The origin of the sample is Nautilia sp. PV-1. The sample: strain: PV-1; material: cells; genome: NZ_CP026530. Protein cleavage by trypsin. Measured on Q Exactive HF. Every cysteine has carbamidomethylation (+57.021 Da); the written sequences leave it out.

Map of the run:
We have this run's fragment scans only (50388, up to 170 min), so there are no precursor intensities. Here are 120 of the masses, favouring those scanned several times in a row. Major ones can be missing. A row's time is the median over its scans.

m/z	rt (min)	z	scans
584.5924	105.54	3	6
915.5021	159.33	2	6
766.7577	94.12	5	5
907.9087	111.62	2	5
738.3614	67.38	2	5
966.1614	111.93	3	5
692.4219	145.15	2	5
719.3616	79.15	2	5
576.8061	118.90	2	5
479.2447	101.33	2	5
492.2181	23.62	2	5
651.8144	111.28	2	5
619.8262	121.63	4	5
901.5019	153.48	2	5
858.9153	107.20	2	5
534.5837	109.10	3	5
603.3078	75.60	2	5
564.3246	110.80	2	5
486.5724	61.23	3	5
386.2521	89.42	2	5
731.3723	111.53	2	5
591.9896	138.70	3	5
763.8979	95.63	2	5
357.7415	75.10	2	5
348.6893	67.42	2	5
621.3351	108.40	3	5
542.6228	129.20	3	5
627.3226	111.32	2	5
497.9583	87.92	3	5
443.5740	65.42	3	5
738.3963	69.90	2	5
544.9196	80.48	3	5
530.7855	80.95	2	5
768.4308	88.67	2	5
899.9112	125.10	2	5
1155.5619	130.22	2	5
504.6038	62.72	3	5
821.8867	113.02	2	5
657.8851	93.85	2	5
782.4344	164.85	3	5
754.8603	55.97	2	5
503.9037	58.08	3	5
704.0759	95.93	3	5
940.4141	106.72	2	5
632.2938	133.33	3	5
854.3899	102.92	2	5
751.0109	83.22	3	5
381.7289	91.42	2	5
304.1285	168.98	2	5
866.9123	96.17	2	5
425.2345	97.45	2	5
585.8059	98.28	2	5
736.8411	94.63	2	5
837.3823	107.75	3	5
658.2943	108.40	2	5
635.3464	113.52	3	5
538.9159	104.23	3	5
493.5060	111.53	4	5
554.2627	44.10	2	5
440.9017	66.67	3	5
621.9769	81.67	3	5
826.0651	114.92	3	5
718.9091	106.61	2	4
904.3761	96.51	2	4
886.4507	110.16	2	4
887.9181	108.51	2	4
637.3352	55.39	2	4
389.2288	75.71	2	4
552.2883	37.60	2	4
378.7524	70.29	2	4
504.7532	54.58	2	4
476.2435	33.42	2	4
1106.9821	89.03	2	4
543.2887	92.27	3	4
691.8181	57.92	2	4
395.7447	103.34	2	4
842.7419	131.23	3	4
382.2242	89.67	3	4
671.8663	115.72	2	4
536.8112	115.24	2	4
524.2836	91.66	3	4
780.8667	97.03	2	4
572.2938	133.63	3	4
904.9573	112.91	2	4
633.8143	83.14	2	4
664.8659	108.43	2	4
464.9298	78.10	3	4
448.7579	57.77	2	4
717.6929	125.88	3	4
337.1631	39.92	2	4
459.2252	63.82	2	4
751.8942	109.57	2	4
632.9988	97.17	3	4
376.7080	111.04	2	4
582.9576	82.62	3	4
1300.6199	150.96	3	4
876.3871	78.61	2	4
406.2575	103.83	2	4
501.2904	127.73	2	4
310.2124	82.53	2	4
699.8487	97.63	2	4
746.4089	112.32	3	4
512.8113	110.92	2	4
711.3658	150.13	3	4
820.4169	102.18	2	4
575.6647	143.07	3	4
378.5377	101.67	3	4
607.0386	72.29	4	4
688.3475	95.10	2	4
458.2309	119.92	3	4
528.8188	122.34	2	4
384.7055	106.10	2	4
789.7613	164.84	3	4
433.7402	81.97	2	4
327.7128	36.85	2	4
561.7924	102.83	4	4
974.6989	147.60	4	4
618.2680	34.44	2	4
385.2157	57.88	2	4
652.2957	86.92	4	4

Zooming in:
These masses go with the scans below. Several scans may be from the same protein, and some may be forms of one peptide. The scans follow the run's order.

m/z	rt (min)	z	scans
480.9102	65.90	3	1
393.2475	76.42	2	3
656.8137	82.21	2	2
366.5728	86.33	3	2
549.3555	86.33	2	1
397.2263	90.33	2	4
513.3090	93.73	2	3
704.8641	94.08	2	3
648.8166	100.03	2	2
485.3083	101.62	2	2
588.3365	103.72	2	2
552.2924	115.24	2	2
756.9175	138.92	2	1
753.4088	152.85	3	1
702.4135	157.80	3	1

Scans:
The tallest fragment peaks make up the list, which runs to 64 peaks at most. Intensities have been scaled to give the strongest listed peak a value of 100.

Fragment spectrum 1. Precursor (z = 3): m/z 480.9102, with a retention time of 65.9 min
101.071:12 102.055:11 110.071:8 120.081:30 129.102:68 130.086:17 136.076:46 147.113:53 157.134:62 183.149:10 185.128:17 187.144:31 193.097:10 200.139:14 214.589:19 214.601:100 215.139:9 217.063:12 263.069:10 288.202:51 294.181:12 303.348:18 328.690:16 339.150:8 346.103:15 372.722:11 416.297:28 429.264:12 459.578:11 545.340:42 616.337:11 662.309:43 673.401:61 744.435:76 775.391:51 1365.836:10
Suggested sequence: M[Oxidation]DGYTLAQEIRK
Confidence: confident, 99%
From: histidine kinase (NAMH_0362, B9L827, Nautilia profundicola)
Fragment assignments:
  147.113 y(1)
  416.297 y(3)
  545.340 y(4)
  673.401 y(5)
  744.435 y(6)
  372.722 y(6)^2
  429.264 y(7)^2
  263.069 b(2)
  129.102 y(1)-H2O
  130.086 y(1)-NH3
  200.139 y(3)-NH3^2
  328.690 y(5)-NH3^2
  459.578 precursor-CH4SO^3
  101.071 Imm-Q
  102.055 Imm-E
  136.076 Imm-Y

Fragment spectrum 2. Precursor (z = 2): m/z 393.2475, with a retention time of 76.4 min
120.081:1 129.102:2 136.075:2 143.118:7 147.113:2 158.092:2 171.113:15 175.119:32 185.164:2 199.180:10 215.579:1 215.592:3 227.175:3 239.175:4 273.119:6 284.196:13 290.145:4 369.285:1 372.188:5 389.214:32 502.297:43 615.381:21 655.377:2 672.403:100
Suggested sequence: IGLIVDR
Confidence: confident, 99%
From: histidine kinase (NAMH_0362, B9L827, Nautilia profundicola)
Fragment assignments:
  175.119 y(1)
  290.145 y(2)
  389.214 y(3)
  502.297 y(4)
  615.381 y(5)
  672.403 y(6)
  171.113 b(2)
  284.196 b(3)
  158.092 y(1)-NH3
  273.119 y(2)-NH3
  372.188 y(3)-NH3
  655.377 y(6)-NH3
  143.118 a(2)
  199.180 LI-CO internal
  227.175 LI internal

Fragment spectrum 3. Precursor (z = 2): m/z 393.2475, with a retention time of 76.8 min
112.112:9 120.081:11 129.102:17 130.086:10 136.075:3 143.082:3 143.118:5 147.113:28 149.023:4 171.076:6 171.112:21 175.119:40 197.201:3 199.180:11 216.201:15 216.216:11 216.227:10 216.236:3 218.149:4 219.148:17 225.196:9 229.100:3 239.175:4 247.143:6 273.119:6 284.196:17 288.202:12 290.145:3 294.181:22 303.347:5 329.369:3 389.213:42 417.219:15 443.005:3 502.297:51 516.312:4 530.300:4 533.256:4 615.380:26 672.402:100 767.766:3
The same precursor as scan 2 and at about the same time. The peaks in common include scan 2's b(2), b(3), y(1), y(2), y(3), y(4), y(5) and y(6).
Suggested sequence: IGLIVDR
Confidence: confident, 99%
From: histidine kinase (NAMH_0362, B9L827, Nautilia profundicola)
Fragment assignments:
  175.119 y(1)
  290.145 y(2)
  389.213 y(3)
  502.297 y(4)
  615.380 y(5)
  672.402 y(6)
  171.112 b(2)
  284.196 b(3)
  273.119 y(2)-NH3
  143.118 a(2)

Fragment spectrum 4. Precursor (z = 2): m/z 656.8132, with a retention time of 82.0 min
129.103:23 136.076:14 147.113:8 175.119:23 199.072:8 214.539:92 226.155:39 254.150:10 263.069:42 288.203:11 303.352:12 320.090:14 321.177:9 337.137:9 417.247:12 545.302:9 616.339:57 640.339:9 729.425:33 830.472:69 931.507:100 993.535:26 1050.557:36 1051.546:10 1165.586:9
Against scan 1, this peptide measures about 128.10 Da lighter. Shared peaks include that scan's b(2). Moved by the same mass: that scan's y(3) to 288.203 (y(2) here), y(4) to 417.247 (y(3) here), y(5) to 545.302 (y(4) here), y(6) to 616.339 (y(5) here).
Suggested sequence: M[Oxidation]DGYTLAQEIR
Confidence: confident, 99%
From: histidine kinase (NAMH_0362, B9L827, Nautilia profundicola)
Fragment assignments:
  175.119 y(1)
  288.203 y(2)
  417.247 y(3)
  545.302 y(4)
  616.339 y(5)
  729.425 y(6)
  830.472 y(7)
  993.535 y(8)
  1050.557 y(9)
  1165.586 y(10)
  263.069 b(2)
  320.090 b(3)
  199.072 b(2)-CH4SO
  136.076 Imm-Y

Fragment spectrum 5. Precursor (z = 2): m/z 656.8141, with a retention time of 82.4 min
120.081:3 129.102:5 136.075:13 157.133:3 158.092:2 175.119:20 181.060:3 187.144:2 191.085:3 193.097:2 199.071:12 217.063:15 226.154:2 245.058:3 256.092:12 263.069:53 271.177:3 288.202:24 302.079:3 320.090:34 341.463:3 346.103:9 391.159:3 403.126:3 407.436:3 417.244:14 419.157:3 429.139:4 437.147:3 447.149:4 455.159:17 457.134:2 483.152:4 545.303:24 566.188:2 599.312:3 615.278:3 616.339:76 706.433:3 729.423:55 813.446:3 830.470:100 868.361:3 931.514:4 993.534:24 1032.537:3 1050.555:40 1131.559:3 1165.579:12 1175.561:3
The same precursor as scan 4 and at about the same time. Recurring here: that scan's y(3), y(4), y(5), y(6), y(7), y(8), y(9) and y(10).
Suggested sequence: M[Oxidation]DGYTLAQEIR
Confidence: confident, 99%
From: histidine kinase (NAMH_0362, B9L827, Nautilia profundicola)
Fragment assignments:
  175.119 y(1)
  288.202 y(2)
  417.244 y(3)
  545.303 y(4)
  616.339 y(5)
  729.423 y(6)
  830.470 y(7)
  993.534 y(8)
  1050.555 y(9)
  1165.579 y(10)
  263.069 b(2)
  320.090 b(3)
  483.152 b(4)
  158.092 y(1)-NH3
  271.177 y(2)-NH3
  599.312 y(5)-NH3
  813.446 y(7)-NH3
  1032.537 y(9)-H2O
  199.071 b(2)-CH4SO
  245.058 b(2)-H2O
  256.092 b(3)-CH4SO
  302.079 b(3)-H2O
  419.157 b(4)-CH4SO
  566.188 b(5)-H2O
  455.159 a(4)
  136.075 Imm-Y

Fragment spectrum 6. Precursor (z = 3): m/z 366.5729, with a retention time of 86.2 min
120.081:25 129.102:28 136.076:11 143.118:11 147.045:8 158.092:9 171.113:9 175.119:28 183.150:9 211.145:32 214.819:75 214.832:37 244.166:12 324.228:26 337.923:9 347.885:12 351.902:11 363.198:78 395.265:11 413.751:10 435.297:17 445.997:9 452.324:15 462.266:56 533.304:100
Suggested sequence: KLPLIAVTSR
Confidence: confident, 99%
From: histidine kinase (NAMH_0362, B9L827, Nautilia profundicola)
Fragment assignments:
  175.119 y(1)
  363.198 y(3)
  462.266 y(4)
  533.304 y(5)
  452.324 b(4)
  158.092 y(1)-NH3
  435.297 b(4)-NH3
  143.118 AV-CO internal
  171.113 AV internal
  183.150 LP-CO internal
  211.145 LP internal
  324.228 LPL internal
  395.265 PLIA internal

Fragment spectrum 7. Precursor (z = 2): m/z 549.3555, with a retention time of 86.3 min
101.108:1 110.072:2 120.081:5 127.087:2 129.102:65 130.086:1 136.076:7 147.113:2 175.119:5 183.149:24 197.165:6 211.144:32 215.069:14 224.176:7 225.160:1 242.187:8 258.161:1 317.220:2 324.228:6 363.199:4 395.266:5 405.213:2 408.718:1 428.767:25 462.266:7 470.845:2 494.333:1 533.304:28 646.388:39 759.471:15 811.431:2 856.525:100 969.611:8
Same neutral mass as scan 6, at another charge and at about the same time. The peaks in common include that scan's y(1), y(3), y(4) and y(5).
Suggested sequence: KLPLIAVTSR
Confidence: confident, 99%
From: histidine kinase (NAMH_0362, B9L827, Nautilia profundicola)
Fragment assignments:
  175.119 y(1)
  363.199 y(3)
  462.266 y(4)
  533.304 y(5)
  646.388 y(6)
  759.471 y(7)
  856.525 y(8)
  428.767 y(8)^2
  969.611 y(9)
  242.187 b(2)
  224.176 b(2)-H2O
  225.160 b(2)-NH3
  101.108 a(1)
  183.149 LP-CO internal
  211.144 LP internal
  324.228 LPL internal
  395.266 PLIA internal
  494.333 PLIAV internal

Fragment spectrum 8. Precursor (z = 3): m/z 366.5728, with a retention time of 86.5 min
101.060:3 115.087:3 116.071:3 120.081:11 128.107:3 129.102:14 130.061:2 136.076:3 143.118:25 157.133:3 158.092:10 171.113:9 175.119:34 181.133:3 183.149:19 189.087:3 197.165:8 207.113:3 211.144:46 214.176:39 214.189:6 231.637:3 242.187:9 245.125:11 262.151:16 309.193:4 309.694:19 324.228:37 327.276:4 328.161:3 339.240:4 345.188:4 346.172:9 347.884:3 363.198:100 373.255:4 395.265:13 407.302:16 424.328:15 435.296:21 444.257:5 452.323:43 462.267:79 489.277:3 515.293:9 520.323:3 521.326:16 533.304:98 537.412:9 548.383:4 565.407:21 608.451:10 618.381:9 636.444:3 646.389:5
Same neutral mass as scan 7, at another charge and at about the same time. The peaks in common include that scan's b(2), y(1), y(3), y(4), y(5) and y(6).
Suggested sequence: KLPLIAVTSR
Confidence: confident, 99%
From: histidine kinase (NAMH_0362, B9L827, Nautilia profundicola)
Fragment assignments:
  175.119 y(1)
  262.151 y(2)
  363.198 y(3)
  462.267 y(4)
  231.637 y(4)^2
  533.304 y(5)
  646.389 y(6)
  242.187 b(2)
  339.240 b(3)
  452.323 b(4)
  565.407 b(5)
  636.444 b(6)
  158.092 y(1)-NH3
  245.125 y(2)-NH3
  345.188 y(3)-H2O
  346.172 y(3)-NH3
  444.257 y(4)-H2O
  515.293 y(5)-H2O
  435.296 b(4)-NH3
  548.383 b(5)-NH3
  214.189 a(2)
  424.328 a(4)
  537.412 a(5)
  608.451 a(6)
  143.118 AV-CO internal
  171.113 AV internal
  183.149 LP-CO internal
  189.087 TS internal
  211.144 LP internal
  324.228 LPL internal
  395.265 PLIA internal

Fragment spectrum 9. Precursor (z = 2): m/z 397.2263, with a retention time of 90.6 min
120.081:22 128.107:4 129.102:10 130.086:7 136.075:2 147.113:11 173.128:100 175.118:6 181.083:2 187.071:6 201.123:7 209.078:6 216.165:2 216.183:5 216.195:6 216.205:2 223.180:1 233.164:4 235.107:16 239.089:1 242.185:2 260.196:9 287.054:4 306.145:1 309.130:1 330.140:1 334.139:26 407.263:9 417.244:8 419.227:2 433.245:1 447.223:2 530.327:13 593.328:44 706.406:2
Suggested sequence: SLGEFLK
Confidence: probable, 95%
From: histidine kinase (NAMH_0362, B9L827, Nautilia profundicola)
Fragment assignments:
  147.113 y(1)
  260.196 y(2)
  407.263 y(3)
  593.328 y(5)
  706.406 y(6)
  201.123 b(2)
  129.102 y(1)-H2O
  130.086 y(1)-NH3
  242.185 y(2)-H2O
  173.128 a(2)
  187.071 GE internal
  334.139 GEF internal
  447.223 LGEF internal
  120.081 Imm-F

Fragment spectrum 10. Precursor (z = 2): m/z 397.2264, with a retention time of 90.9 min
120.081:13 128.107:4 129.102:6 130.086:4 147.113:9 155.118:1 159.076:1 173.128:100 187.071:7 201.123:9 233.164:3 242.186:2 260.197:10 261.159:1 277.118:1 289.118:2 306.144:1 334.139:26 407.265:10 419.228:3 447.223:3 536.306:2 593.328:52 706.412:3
The same precursor as scan 9 and at about the same time. Recurring here: scan 9's b(2), y(1), y(2), y(3), y(5) and y(6).
Suggested sequence: SLGEFLK
Confidence: confident, 99%
From: histidine kinase (NAMH_0362, B9L827, Nautilia profundicola)
Fragment assignments:
  147.113 y(1)
  260.197 y(2)
  407.265 y(3)
  536.306 y(4)
  593.328 y(5)
  706.412 y(6)
  201.123 b(2)
  129.102 y(1)-H2O
  130.086 y(1)-NH3
  242.186 y(2)-H2O
  173.128 a(2)
  159.076 GE-CO internal
  187.071 GE internal
  233.164 FL-CO internal
  261.159 FL internal
  277.118 EF internal
  334.139 GEF internal
  447.223 LGEF internal
  120.081 Imm-F

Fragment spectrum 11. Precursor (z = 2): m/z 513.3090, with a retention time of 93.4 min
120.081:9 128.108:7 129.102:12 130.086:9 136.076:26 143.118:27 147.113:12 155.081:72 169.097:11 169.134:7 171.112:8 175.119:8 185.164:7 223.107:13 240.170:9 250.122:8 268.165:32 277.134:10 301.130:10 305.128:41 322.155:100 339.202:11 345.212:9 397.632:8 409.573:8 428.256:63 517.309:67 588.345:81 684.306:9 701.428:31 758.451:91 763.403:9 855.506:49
Suggested sequence: GIPGIAGATIR
Confidence: confident, 99%
From: histidine kinase (NAMH_0362, B9L827, Nautilia profundicola)
Fragment assignments:
  175.119 y(1)
  517.309 y(5)
  588.345 y(6)
  701.428 y(7)
  758.451 y(8)
  855.506 y(9)
  428.256 y(9)^2
  171.112 b(2)
  268.165 b(3)
  143.118 a(2)
  240.170 a(3)
  155.081 PG internal
  339.202 PGIA internal

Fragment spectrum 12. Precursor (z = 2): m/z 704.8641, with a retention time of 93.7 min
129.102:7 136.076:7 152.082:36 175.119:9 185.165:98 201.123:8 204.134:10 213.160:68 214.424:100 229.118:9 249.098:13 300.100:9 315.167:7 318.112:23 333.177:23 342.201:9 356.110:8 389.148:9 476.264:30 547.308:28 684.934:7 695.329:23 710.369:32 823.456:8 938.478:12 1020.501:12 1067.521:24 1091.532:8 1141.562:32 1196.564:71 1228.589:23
Suggested sequence: IVEEDIYTIEGK
Confidence: confident, 99%
From: histidine kinase (NAMH_0362, B9L827, Nautilia profundicola)
Fragment assignments:
  204.134 y(2)
  333.177 y(3)
  547.308 y(5)
  710.369 y(6)
  823.456 y(7)
  938.478 y(8)
  1067.521 y(9)
  1196.564 y(10)
  213.160 b(2)
  342.201 b(3)
  129.102 y(1)-H2O
  315.167 y(3)-H2O
  185.165 a(2)
  201.123 VE-CO internal
  229.118 VE internal
  136.076 Imm-Y

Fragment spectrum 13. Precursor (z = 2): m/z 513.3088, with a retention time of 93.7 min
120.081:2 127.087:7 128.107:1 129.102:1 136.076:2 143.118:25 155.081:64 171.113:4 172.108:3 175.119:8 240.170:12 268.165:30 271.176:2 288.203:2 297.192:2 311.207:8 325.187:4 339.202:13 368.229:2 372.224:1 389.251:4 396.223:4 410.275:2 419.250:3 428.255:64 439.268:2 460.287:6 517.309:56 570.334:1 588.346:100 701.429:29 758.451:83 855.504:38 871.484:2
The same precursor as scan 11 and at about the same time. Shared peaks include that scan's b(3), y(1), y(5), y(6), y(7), y(8), y(9) and y(9)^2.
Suggested sequence: GIPGIAGATIR
Confidence: confident, 99%
From: histidine kinase (NAMH_0362, B9L827, Nautilia profundicola)
Fragment assignments:
  175.119 y(1)
  288.203 y(2)
  389.251 y(3)
  460.287 y(4)
  517.309 y(5)
  588.346 y(6)
  701.429 y(7)
  758.451 y(8)
  855.504 y(9)
  428.255 y(9)^2
  171.113 b(2)
  268.165 b(3)
  325.187 b(4)
  271.176 y(2)-NH3
  372.224 y(3)-NH3
  570.334 y(6)-H2O
  419.250 y(9)-H2O^2
  143.118 a(2)
  240.170 a(3)
  297.192 a(4)
  127.087 PG-CO internal
  155.081 PG internal
  339.202 PGIA internal
  396.223 PGIAG internal

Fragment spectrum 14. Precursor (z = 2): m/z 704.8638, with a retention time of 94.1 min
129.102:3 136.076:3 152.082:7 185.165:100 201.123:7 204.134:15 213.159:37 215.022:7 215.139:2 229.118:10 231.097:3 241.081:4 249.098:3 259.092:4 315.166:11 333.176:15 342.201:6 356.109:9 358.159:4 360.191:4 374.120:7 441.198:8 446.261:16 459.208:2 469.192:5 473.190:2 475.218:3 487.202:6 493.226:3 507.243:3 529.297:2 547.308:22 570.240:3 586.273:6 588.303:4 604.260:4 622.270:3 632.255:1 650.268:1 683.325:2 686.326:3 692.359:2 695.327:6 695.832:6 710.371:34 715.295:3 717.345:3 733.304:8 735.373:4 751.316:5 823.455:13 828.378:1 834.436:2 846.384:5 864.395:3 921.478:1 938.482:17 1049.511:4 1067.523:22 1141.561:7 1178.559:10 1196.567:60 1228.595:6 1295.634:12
Same precursor as scan 12 and at about the same time. The peaks in common include that scan's y(2), y(3), y(5), y(6), y(7), y(8), y(9) and y(10).
Suggested sequence: IVEEDIYTIEGK
Confidence: confident, 99%
From: histidine kinase (NAMH_0362, B9L827, Nautilia profundicola)
Fragment assignments:
  204.134 y(2)
  333.176 y(3)
  446.261 y(4)
  547.308 y(5)
  710.371 y(6)
  823.455 y(7)
  938.482 y(8)
  1067.523 y(9)
  1196.567 y(10)
  1295.634 y(11)
  213.159 b(2)
  342.201 b(3)
  586.273 b(5)
  129.102 y(1)-H2O
  315.166 y(3)-H2O
  529.297 y(5)-H2O
  692.359 y(6)-H2O
  1049.511 y(9)-H2O
  1178.559 y(10)-H2O
  185.165 a(2)
  201.123 VE-CO internal
  215.139 TI internal
  229.118 VE internal
  231.097 EE-CO internal
  241.081 EE-H2O internal
  259.092 EE internal
  356.109 EED-H2O internal
  358.159 VEE internal
  374.120 EED internal
  473.190 VEED internal
  487.202 EEDI internal
  493.226 DIYT internal
  507.243 YTIE internal
  136.076 Imm-Y

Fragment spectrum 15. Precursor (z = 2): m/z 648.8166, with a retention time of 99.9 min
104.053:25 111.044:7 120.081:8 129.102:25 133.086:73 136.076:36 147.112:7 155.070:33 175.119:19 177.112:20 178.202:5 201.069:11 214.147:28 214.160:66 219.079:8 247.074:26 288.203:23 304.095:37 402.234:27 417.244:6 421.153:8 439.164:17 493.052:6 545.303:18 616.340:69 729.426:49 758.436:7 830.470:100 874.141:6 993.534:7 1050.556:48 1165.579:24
Against scan 4, this peptide measures about 15.99 Da lighter. Recurring here: that scan's y(3), y(4), y(5), y(6), y(7), y(8), y(9) and y(10). Shifted by that mass: that scan's b(2) to 247.074, b(3) to 304.095.
Suggested sequence: MDGYTLAQEIR
Confidence: confident, 99%
From: histidine kinase (NAMH_0362, B9L827, Nautilia profundicola)
Fragment assignments:
  175.119 y(1)
  288.203 y(2)
  417.244 y(3)
  545.303 y(4)
  616.340 y(5)
  729.426 y(6)
  830.470 y(7)
  993.534 y(8)
  1050.556 y(9)
  1165.579 y(10)
  247.074 b(2)
  304.095 b(3)
  219.079 a(2)
  104.053 Imm-M
  136.076 Imm-Y

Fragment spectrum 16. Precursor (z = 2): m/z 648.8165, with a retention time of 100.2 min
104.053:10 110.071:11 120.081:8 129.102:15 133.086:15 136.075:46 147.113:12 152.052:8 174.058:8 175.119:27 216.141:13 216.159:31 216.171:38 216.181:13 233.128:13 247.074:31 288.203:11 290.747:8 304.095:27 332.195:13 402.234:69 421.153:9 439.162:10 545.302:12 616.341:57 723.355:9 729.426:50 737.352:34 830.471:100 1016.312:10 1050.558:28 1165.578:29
The same precursor as scan 15 and at about the same time. The peaks in common include that scan's y(1), y(2), y(4), y(5), y(6), y(7), y(9) and y(10).
Suggested sequence: MDGYTLAQEIR
Confidence: confident, 99%
From: histidine kinase (NAMH_0362, B9L827, Nautilia profundicola)
Fragment assignments:
  175.119 y(1)
  288.203 y(2)
  545.302 y(4)
  616.341 y(5)
  729.426 y(6)
  830.471 y(7)
  1050.558 y(9)
  1165.578 y(10)
  247.074 b(2)
  304.095 b(3)
  104.053 Imm-M
  136.075 Imm-Y

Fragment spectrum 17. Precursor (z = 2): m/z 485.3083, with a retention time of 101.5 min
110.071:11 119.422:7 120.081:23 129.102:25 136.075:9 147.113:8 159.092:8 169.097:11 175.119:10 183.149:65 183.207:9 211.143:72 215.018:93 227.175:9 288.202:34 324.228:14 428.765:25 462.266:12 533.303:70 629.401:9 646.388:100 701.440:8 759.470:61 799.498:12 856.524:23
Compared with scan 7, the neutral mass is about 128.09 Da lighter. Shared peaks include that scan's y(1), y(4), y(5), y(6), y(7), y(8) and y(8)^2.
Suggested sequence: LPLIAVTSR
Confidence: confident, 99%
From: histidine kinase (NAMH_0362, B9L827, Nautilia profundicola)
Fragment assignments:
  175.119 y(1)
  462.266 y(4)
  533.303 y(5)
  646.388 y(6)
  759.470 y(7)
  856.524 y(8)
  428.765 y(8)^2
  211.143 b(2)
  324.228 b(3)
  183.149 a(2)
  227.175 LI internal

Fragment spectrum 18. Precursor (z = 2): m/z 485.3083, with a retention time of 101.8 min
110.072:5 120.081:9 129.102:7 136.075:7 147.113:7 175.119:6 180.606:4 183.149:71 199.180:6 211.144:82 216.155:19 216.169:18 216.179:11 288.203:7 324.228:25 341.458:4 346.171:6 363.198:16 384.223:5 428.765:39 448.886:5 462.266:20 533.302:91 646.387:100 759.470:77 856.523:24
The same precursor as scan 17 and at about the same time. The peaks in common include scan 17's b(3), y(1), y(4), y(5), y(6), y(7), y(8) and y(8)^2.
Suggested sequence: LPLIAVTSR
Confidence: confident, 99%
From: histidine kinase (NAMH_0362, B9L827, Nautilia profundicola)
Fragment assignments:
  175.119 y(1)
  363.198 y(3)
  462.266 y(4)
  533.302 y(5)
  646.387 y(6)
  759.470 y(7)
  856.523 y(8)
  428.765 y(8)^2
  211.144 b(2)
  324.228 b(3)
  346.171 y(3)-NH3
  183.149 a(2)

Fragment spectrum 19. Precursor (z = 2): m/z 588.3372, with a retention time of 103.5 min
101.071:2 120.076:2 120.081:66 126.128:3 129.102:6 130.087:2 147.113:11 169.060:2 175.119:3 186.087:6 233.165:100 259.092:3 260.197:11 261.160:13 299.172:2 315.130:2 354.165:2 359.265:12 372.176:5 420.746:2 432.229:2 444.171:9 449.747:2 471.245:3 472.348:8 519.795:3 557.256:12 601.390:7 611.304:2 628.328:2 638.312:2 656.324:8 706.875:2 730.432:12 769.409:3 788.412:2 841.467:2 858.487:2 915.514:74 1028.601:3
Suggested sequence: FIGQEEIVIK
Confidence: confident, 99%
From: histidine kinase (NAMH_0362, B9L827, Nautilia profundicola)
Fragment assignments:
  147.113 y(1)
  260.197 y(2)
  359.265 y(3)
  472.348 y(4)
  601.390 y(5)
  730.432 y(6)
  858.487 y(7)
  915.514 y(8)
  1028.601 y(9)
  261.160 b(2)
  129.102 y(1)-H2O
  130.087 y(1)-NH3
  841.467 y(7)-NH3
  420.746 y(7)-H2O^2
  449.747 y(8)-NH3^2
  233.165 a(2)
  186.087 GQ internal
  259.092 EE internal
  299.172 IGQ internal
  315.130 GQE internal
  354.165 EEI-H2O internal
  372.176 EEI internal
  444.171 GQEE internal
  471.245 EEIV internal
  101.071 Imm-Q
  120.081 Imm-F

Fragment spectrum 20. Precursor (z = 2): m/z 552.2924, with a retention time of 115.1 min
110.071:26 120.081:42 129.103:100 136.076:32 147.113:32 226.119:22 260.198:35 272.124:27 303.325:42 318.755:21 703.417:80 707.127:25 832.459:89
Suggested sequence: DGVEALQMLK
Confidence: probable, 90%
From: histidine kinase (NAMH_0362, B9L827, Nautilia profundicola)
Fragment assignments:
  147.113 y(1)
  260.198 y(2)
  703.417 y(6)
  832.459 y(7)
  272.124 b(3)
  129.103 y(1)-H2O

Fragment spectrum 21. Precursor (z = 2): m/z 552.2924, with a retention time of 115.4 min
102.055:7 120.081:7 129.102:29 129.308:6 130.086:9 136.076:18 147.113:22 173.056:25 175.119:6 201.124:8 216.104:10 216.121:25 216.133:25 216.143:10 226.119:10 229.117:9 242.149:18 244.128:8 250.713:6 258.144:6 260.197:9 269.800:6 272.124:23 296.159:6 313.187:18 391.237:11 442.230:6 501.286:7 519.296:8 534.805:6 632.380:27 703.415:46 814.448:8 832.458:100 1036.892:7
The same precursor as scan 20 and at about the same time. Recurring here: that scan's b(3), y(1), y(2), y(6) and y(7).
Suggested sequence: DGVEALQMLK
Confidence: confident, 99%
From: histidine kinase (NAMH_0362, B9L827, Nautilia profundicola)
Fragment assignments:
  147.113 y(1)
  260.197 y(2)
  391.237 y(3)
  519.296 y(4)
  632.380 y(5)
  703.415 y(6)
  832.458 y(7)
  173.056 b(2)
  272.124 b(3)
  129.102 y(1)-H2O
  130.086 y(1)-NH3
  501.286 y(4)-H2O
  814.448 y(7)-H2O
  244.128 a(3)
  201.124 VE-CO internal
  229.117 VE internal
  242.149 LQ internal
  313.187 ALQ internal
  442.230 EALQ internal
  102.055 Imm-E

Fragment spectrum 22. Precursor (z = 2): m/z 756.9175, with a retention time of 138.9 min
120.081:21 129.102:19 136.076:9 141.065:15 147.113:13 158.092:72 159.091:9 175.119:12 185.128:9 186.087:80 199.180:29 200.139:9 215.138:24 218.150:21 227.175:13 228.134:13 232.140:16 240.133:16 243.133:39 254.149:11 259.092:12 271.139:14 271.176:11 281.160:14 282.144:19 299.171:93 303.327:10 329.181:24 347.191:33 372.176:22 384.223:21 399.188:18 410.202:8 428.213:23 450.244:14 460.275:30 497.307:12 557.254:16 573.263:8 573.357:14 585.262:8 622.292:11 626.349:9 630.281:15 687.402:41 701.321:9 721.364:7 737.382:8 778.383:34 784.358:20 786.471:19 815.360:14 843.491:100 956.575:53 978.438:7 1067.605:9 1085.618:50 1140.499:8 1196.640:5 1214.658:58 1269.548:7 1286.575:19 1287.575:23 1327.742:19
Suggested sequence: no peptide assigned

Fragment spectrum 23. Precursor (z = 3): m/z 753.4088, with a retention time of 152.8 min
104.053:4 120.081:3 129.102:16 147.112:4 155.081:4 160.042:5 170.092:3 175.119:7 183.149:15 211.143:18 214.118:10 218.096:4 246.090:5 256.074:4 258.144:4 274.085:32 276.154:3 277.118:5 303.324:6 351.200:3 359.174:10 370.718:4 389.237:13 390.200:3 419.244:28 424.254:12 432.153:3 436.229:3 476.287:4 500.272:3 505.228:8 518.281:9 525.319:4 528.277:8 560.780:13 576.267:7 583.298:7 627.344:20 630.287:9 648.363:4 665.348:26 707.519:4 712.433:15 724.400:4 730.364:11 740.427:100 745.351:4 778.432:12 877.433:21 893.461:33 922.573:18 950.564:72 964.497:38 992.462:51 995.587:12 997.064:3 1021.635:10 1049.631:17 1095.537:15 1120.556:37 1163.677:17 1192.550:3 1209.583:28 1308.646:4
Suggested sequence: LREEVLPLVNMADIFEIEK
Confidence: confident, 99%
From: histidine kinase (NAMH_0362, B9L827, Nautilia profundicola)
Fragment assignments:
  147.112 y(1)
  276.154 y(2)
  389.237 y(3)
  518.281 y(4)
  665.348 y(5)
  778.432 y(6)
  893.461 y(7)
  964.497 y(8)
  1095.537 y(9)
  1209.583 y(10)
  1308.646 y(11)
  528.277 b(4)
  627.344 b(5)
  740.427 b(6)
  370.718 b(6)^2
  419.244 b(7)^2
  950.564 b(8)
  1049.631 b(9)
  525.319 b(9)^2
  1163.677 b(10)
  129.102 y(1)-H2O
  258.144 y(2)-H2O
  500.272 y(4)-H2O
  1192.550 y(10)-NH3
  712.433 a(6)
  922.573 a(8)
  1021.635 a(9)
  183.149 LP-CO internal
  211.143 LP internal
  214.118 VN internal
  218.096 NM-CO internal
  246.090 NM internal
  277.118 FE internal
  390.200 IFE internal
  424.254 PLVN internal
  432.153 NMAD internal
  505.228 DIFE internal
  104.053 Imm-M
  120.081 Imm-F

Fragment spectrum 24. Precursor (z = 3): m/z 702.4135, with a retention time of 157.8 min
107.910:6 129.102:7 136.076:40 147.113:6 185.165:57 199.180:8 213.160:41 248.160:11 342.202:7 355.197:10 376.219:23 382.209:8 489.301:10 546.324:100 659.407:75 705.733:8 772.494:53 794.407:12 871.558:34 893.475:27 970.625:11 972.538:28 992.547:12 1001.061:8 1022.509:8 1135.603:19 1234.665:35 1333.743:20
Suggested sequence: VLEPEKYLYVVILGLGATK
Confidence: confident, 99%
From: histidine kinase (NAMH_0362, B9L827, Nautilia profundicola)
Fragment assignments:
  147.113 y(1)
  248.160 y(2)
  376.219 y(4)
  489.301 y(5)
  546.324 y(6)
  659.407 y(7)
  772.494 y(8)
  871.558 y(9)
  970.625 y(10)
  213.160 b(2)
  342.202 b(3)
  972.538 b(8)
  1135.603 b(9)
  1234.665 b(10)
  1333.743 b(11)
  129.102 y(1)-H2O
  185.165 a(2)
  355.197 PEK internal
  794.407 PEKYLY internal
  136.076 Imm-Y

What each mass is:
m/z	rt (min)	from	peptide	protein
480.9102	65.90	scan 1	M[Oxidation]DGYTLAQEIRK	histidine kinase (B9L827)
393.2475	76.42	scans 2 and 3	IGLIVDR	histidine kinase (B9L827)
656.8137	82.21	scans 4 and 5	M[Oxidation]DGYTLAQEIR	histidine kinase (B9L827)
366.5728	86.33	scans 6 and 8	KLPLIAVTSR	histidine kinase (B9L827)
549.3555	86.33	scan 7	KLPLIAVTSR	histidine kinase (B9L827)
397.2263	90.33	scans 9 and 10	SLGEFLK	histidine kinase (B9L827)
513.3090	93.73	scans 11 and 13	GIPGIAGATIR	histidine kinase (B9L827)
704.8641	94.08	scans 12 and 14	IVEEDIYTIEGK	histidine kinase (B9L827)
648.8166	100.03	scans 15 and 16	MDGYTLAQEIR	histidine kinase (B9L827)
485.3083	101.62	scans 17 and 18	LPLIAVTSR	histidine kinase (B9L827)
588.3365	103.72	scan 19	FIGQEEIVIK	histidine kinase (B9L827)
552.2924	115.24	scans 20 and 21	DGVEALQMLK	histidine kinase (B9L827)
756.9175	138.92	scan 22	no label	-
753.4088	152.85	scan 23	LREEVLPLVNMADIFEIEK	histidine kinase (B9L827)
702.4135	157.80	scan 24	VLEPEKYLYVVILGLGATK	histidine kinase (B9L827)

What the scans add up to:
- Scans 1, 2, 3, 4, 5, 6, 7, 8, 9, 10, 11, 12, 13, 14, 15, 16, 17, 18, 19, 20, 21, 23 and 24: 12 peptides of histidine kinase (NAMH_0362, B9L827, Nautilia profundicola). These scans cover residues 583-594, 599-671, 746-755, 771-782 and 788-797 of its 834 residues.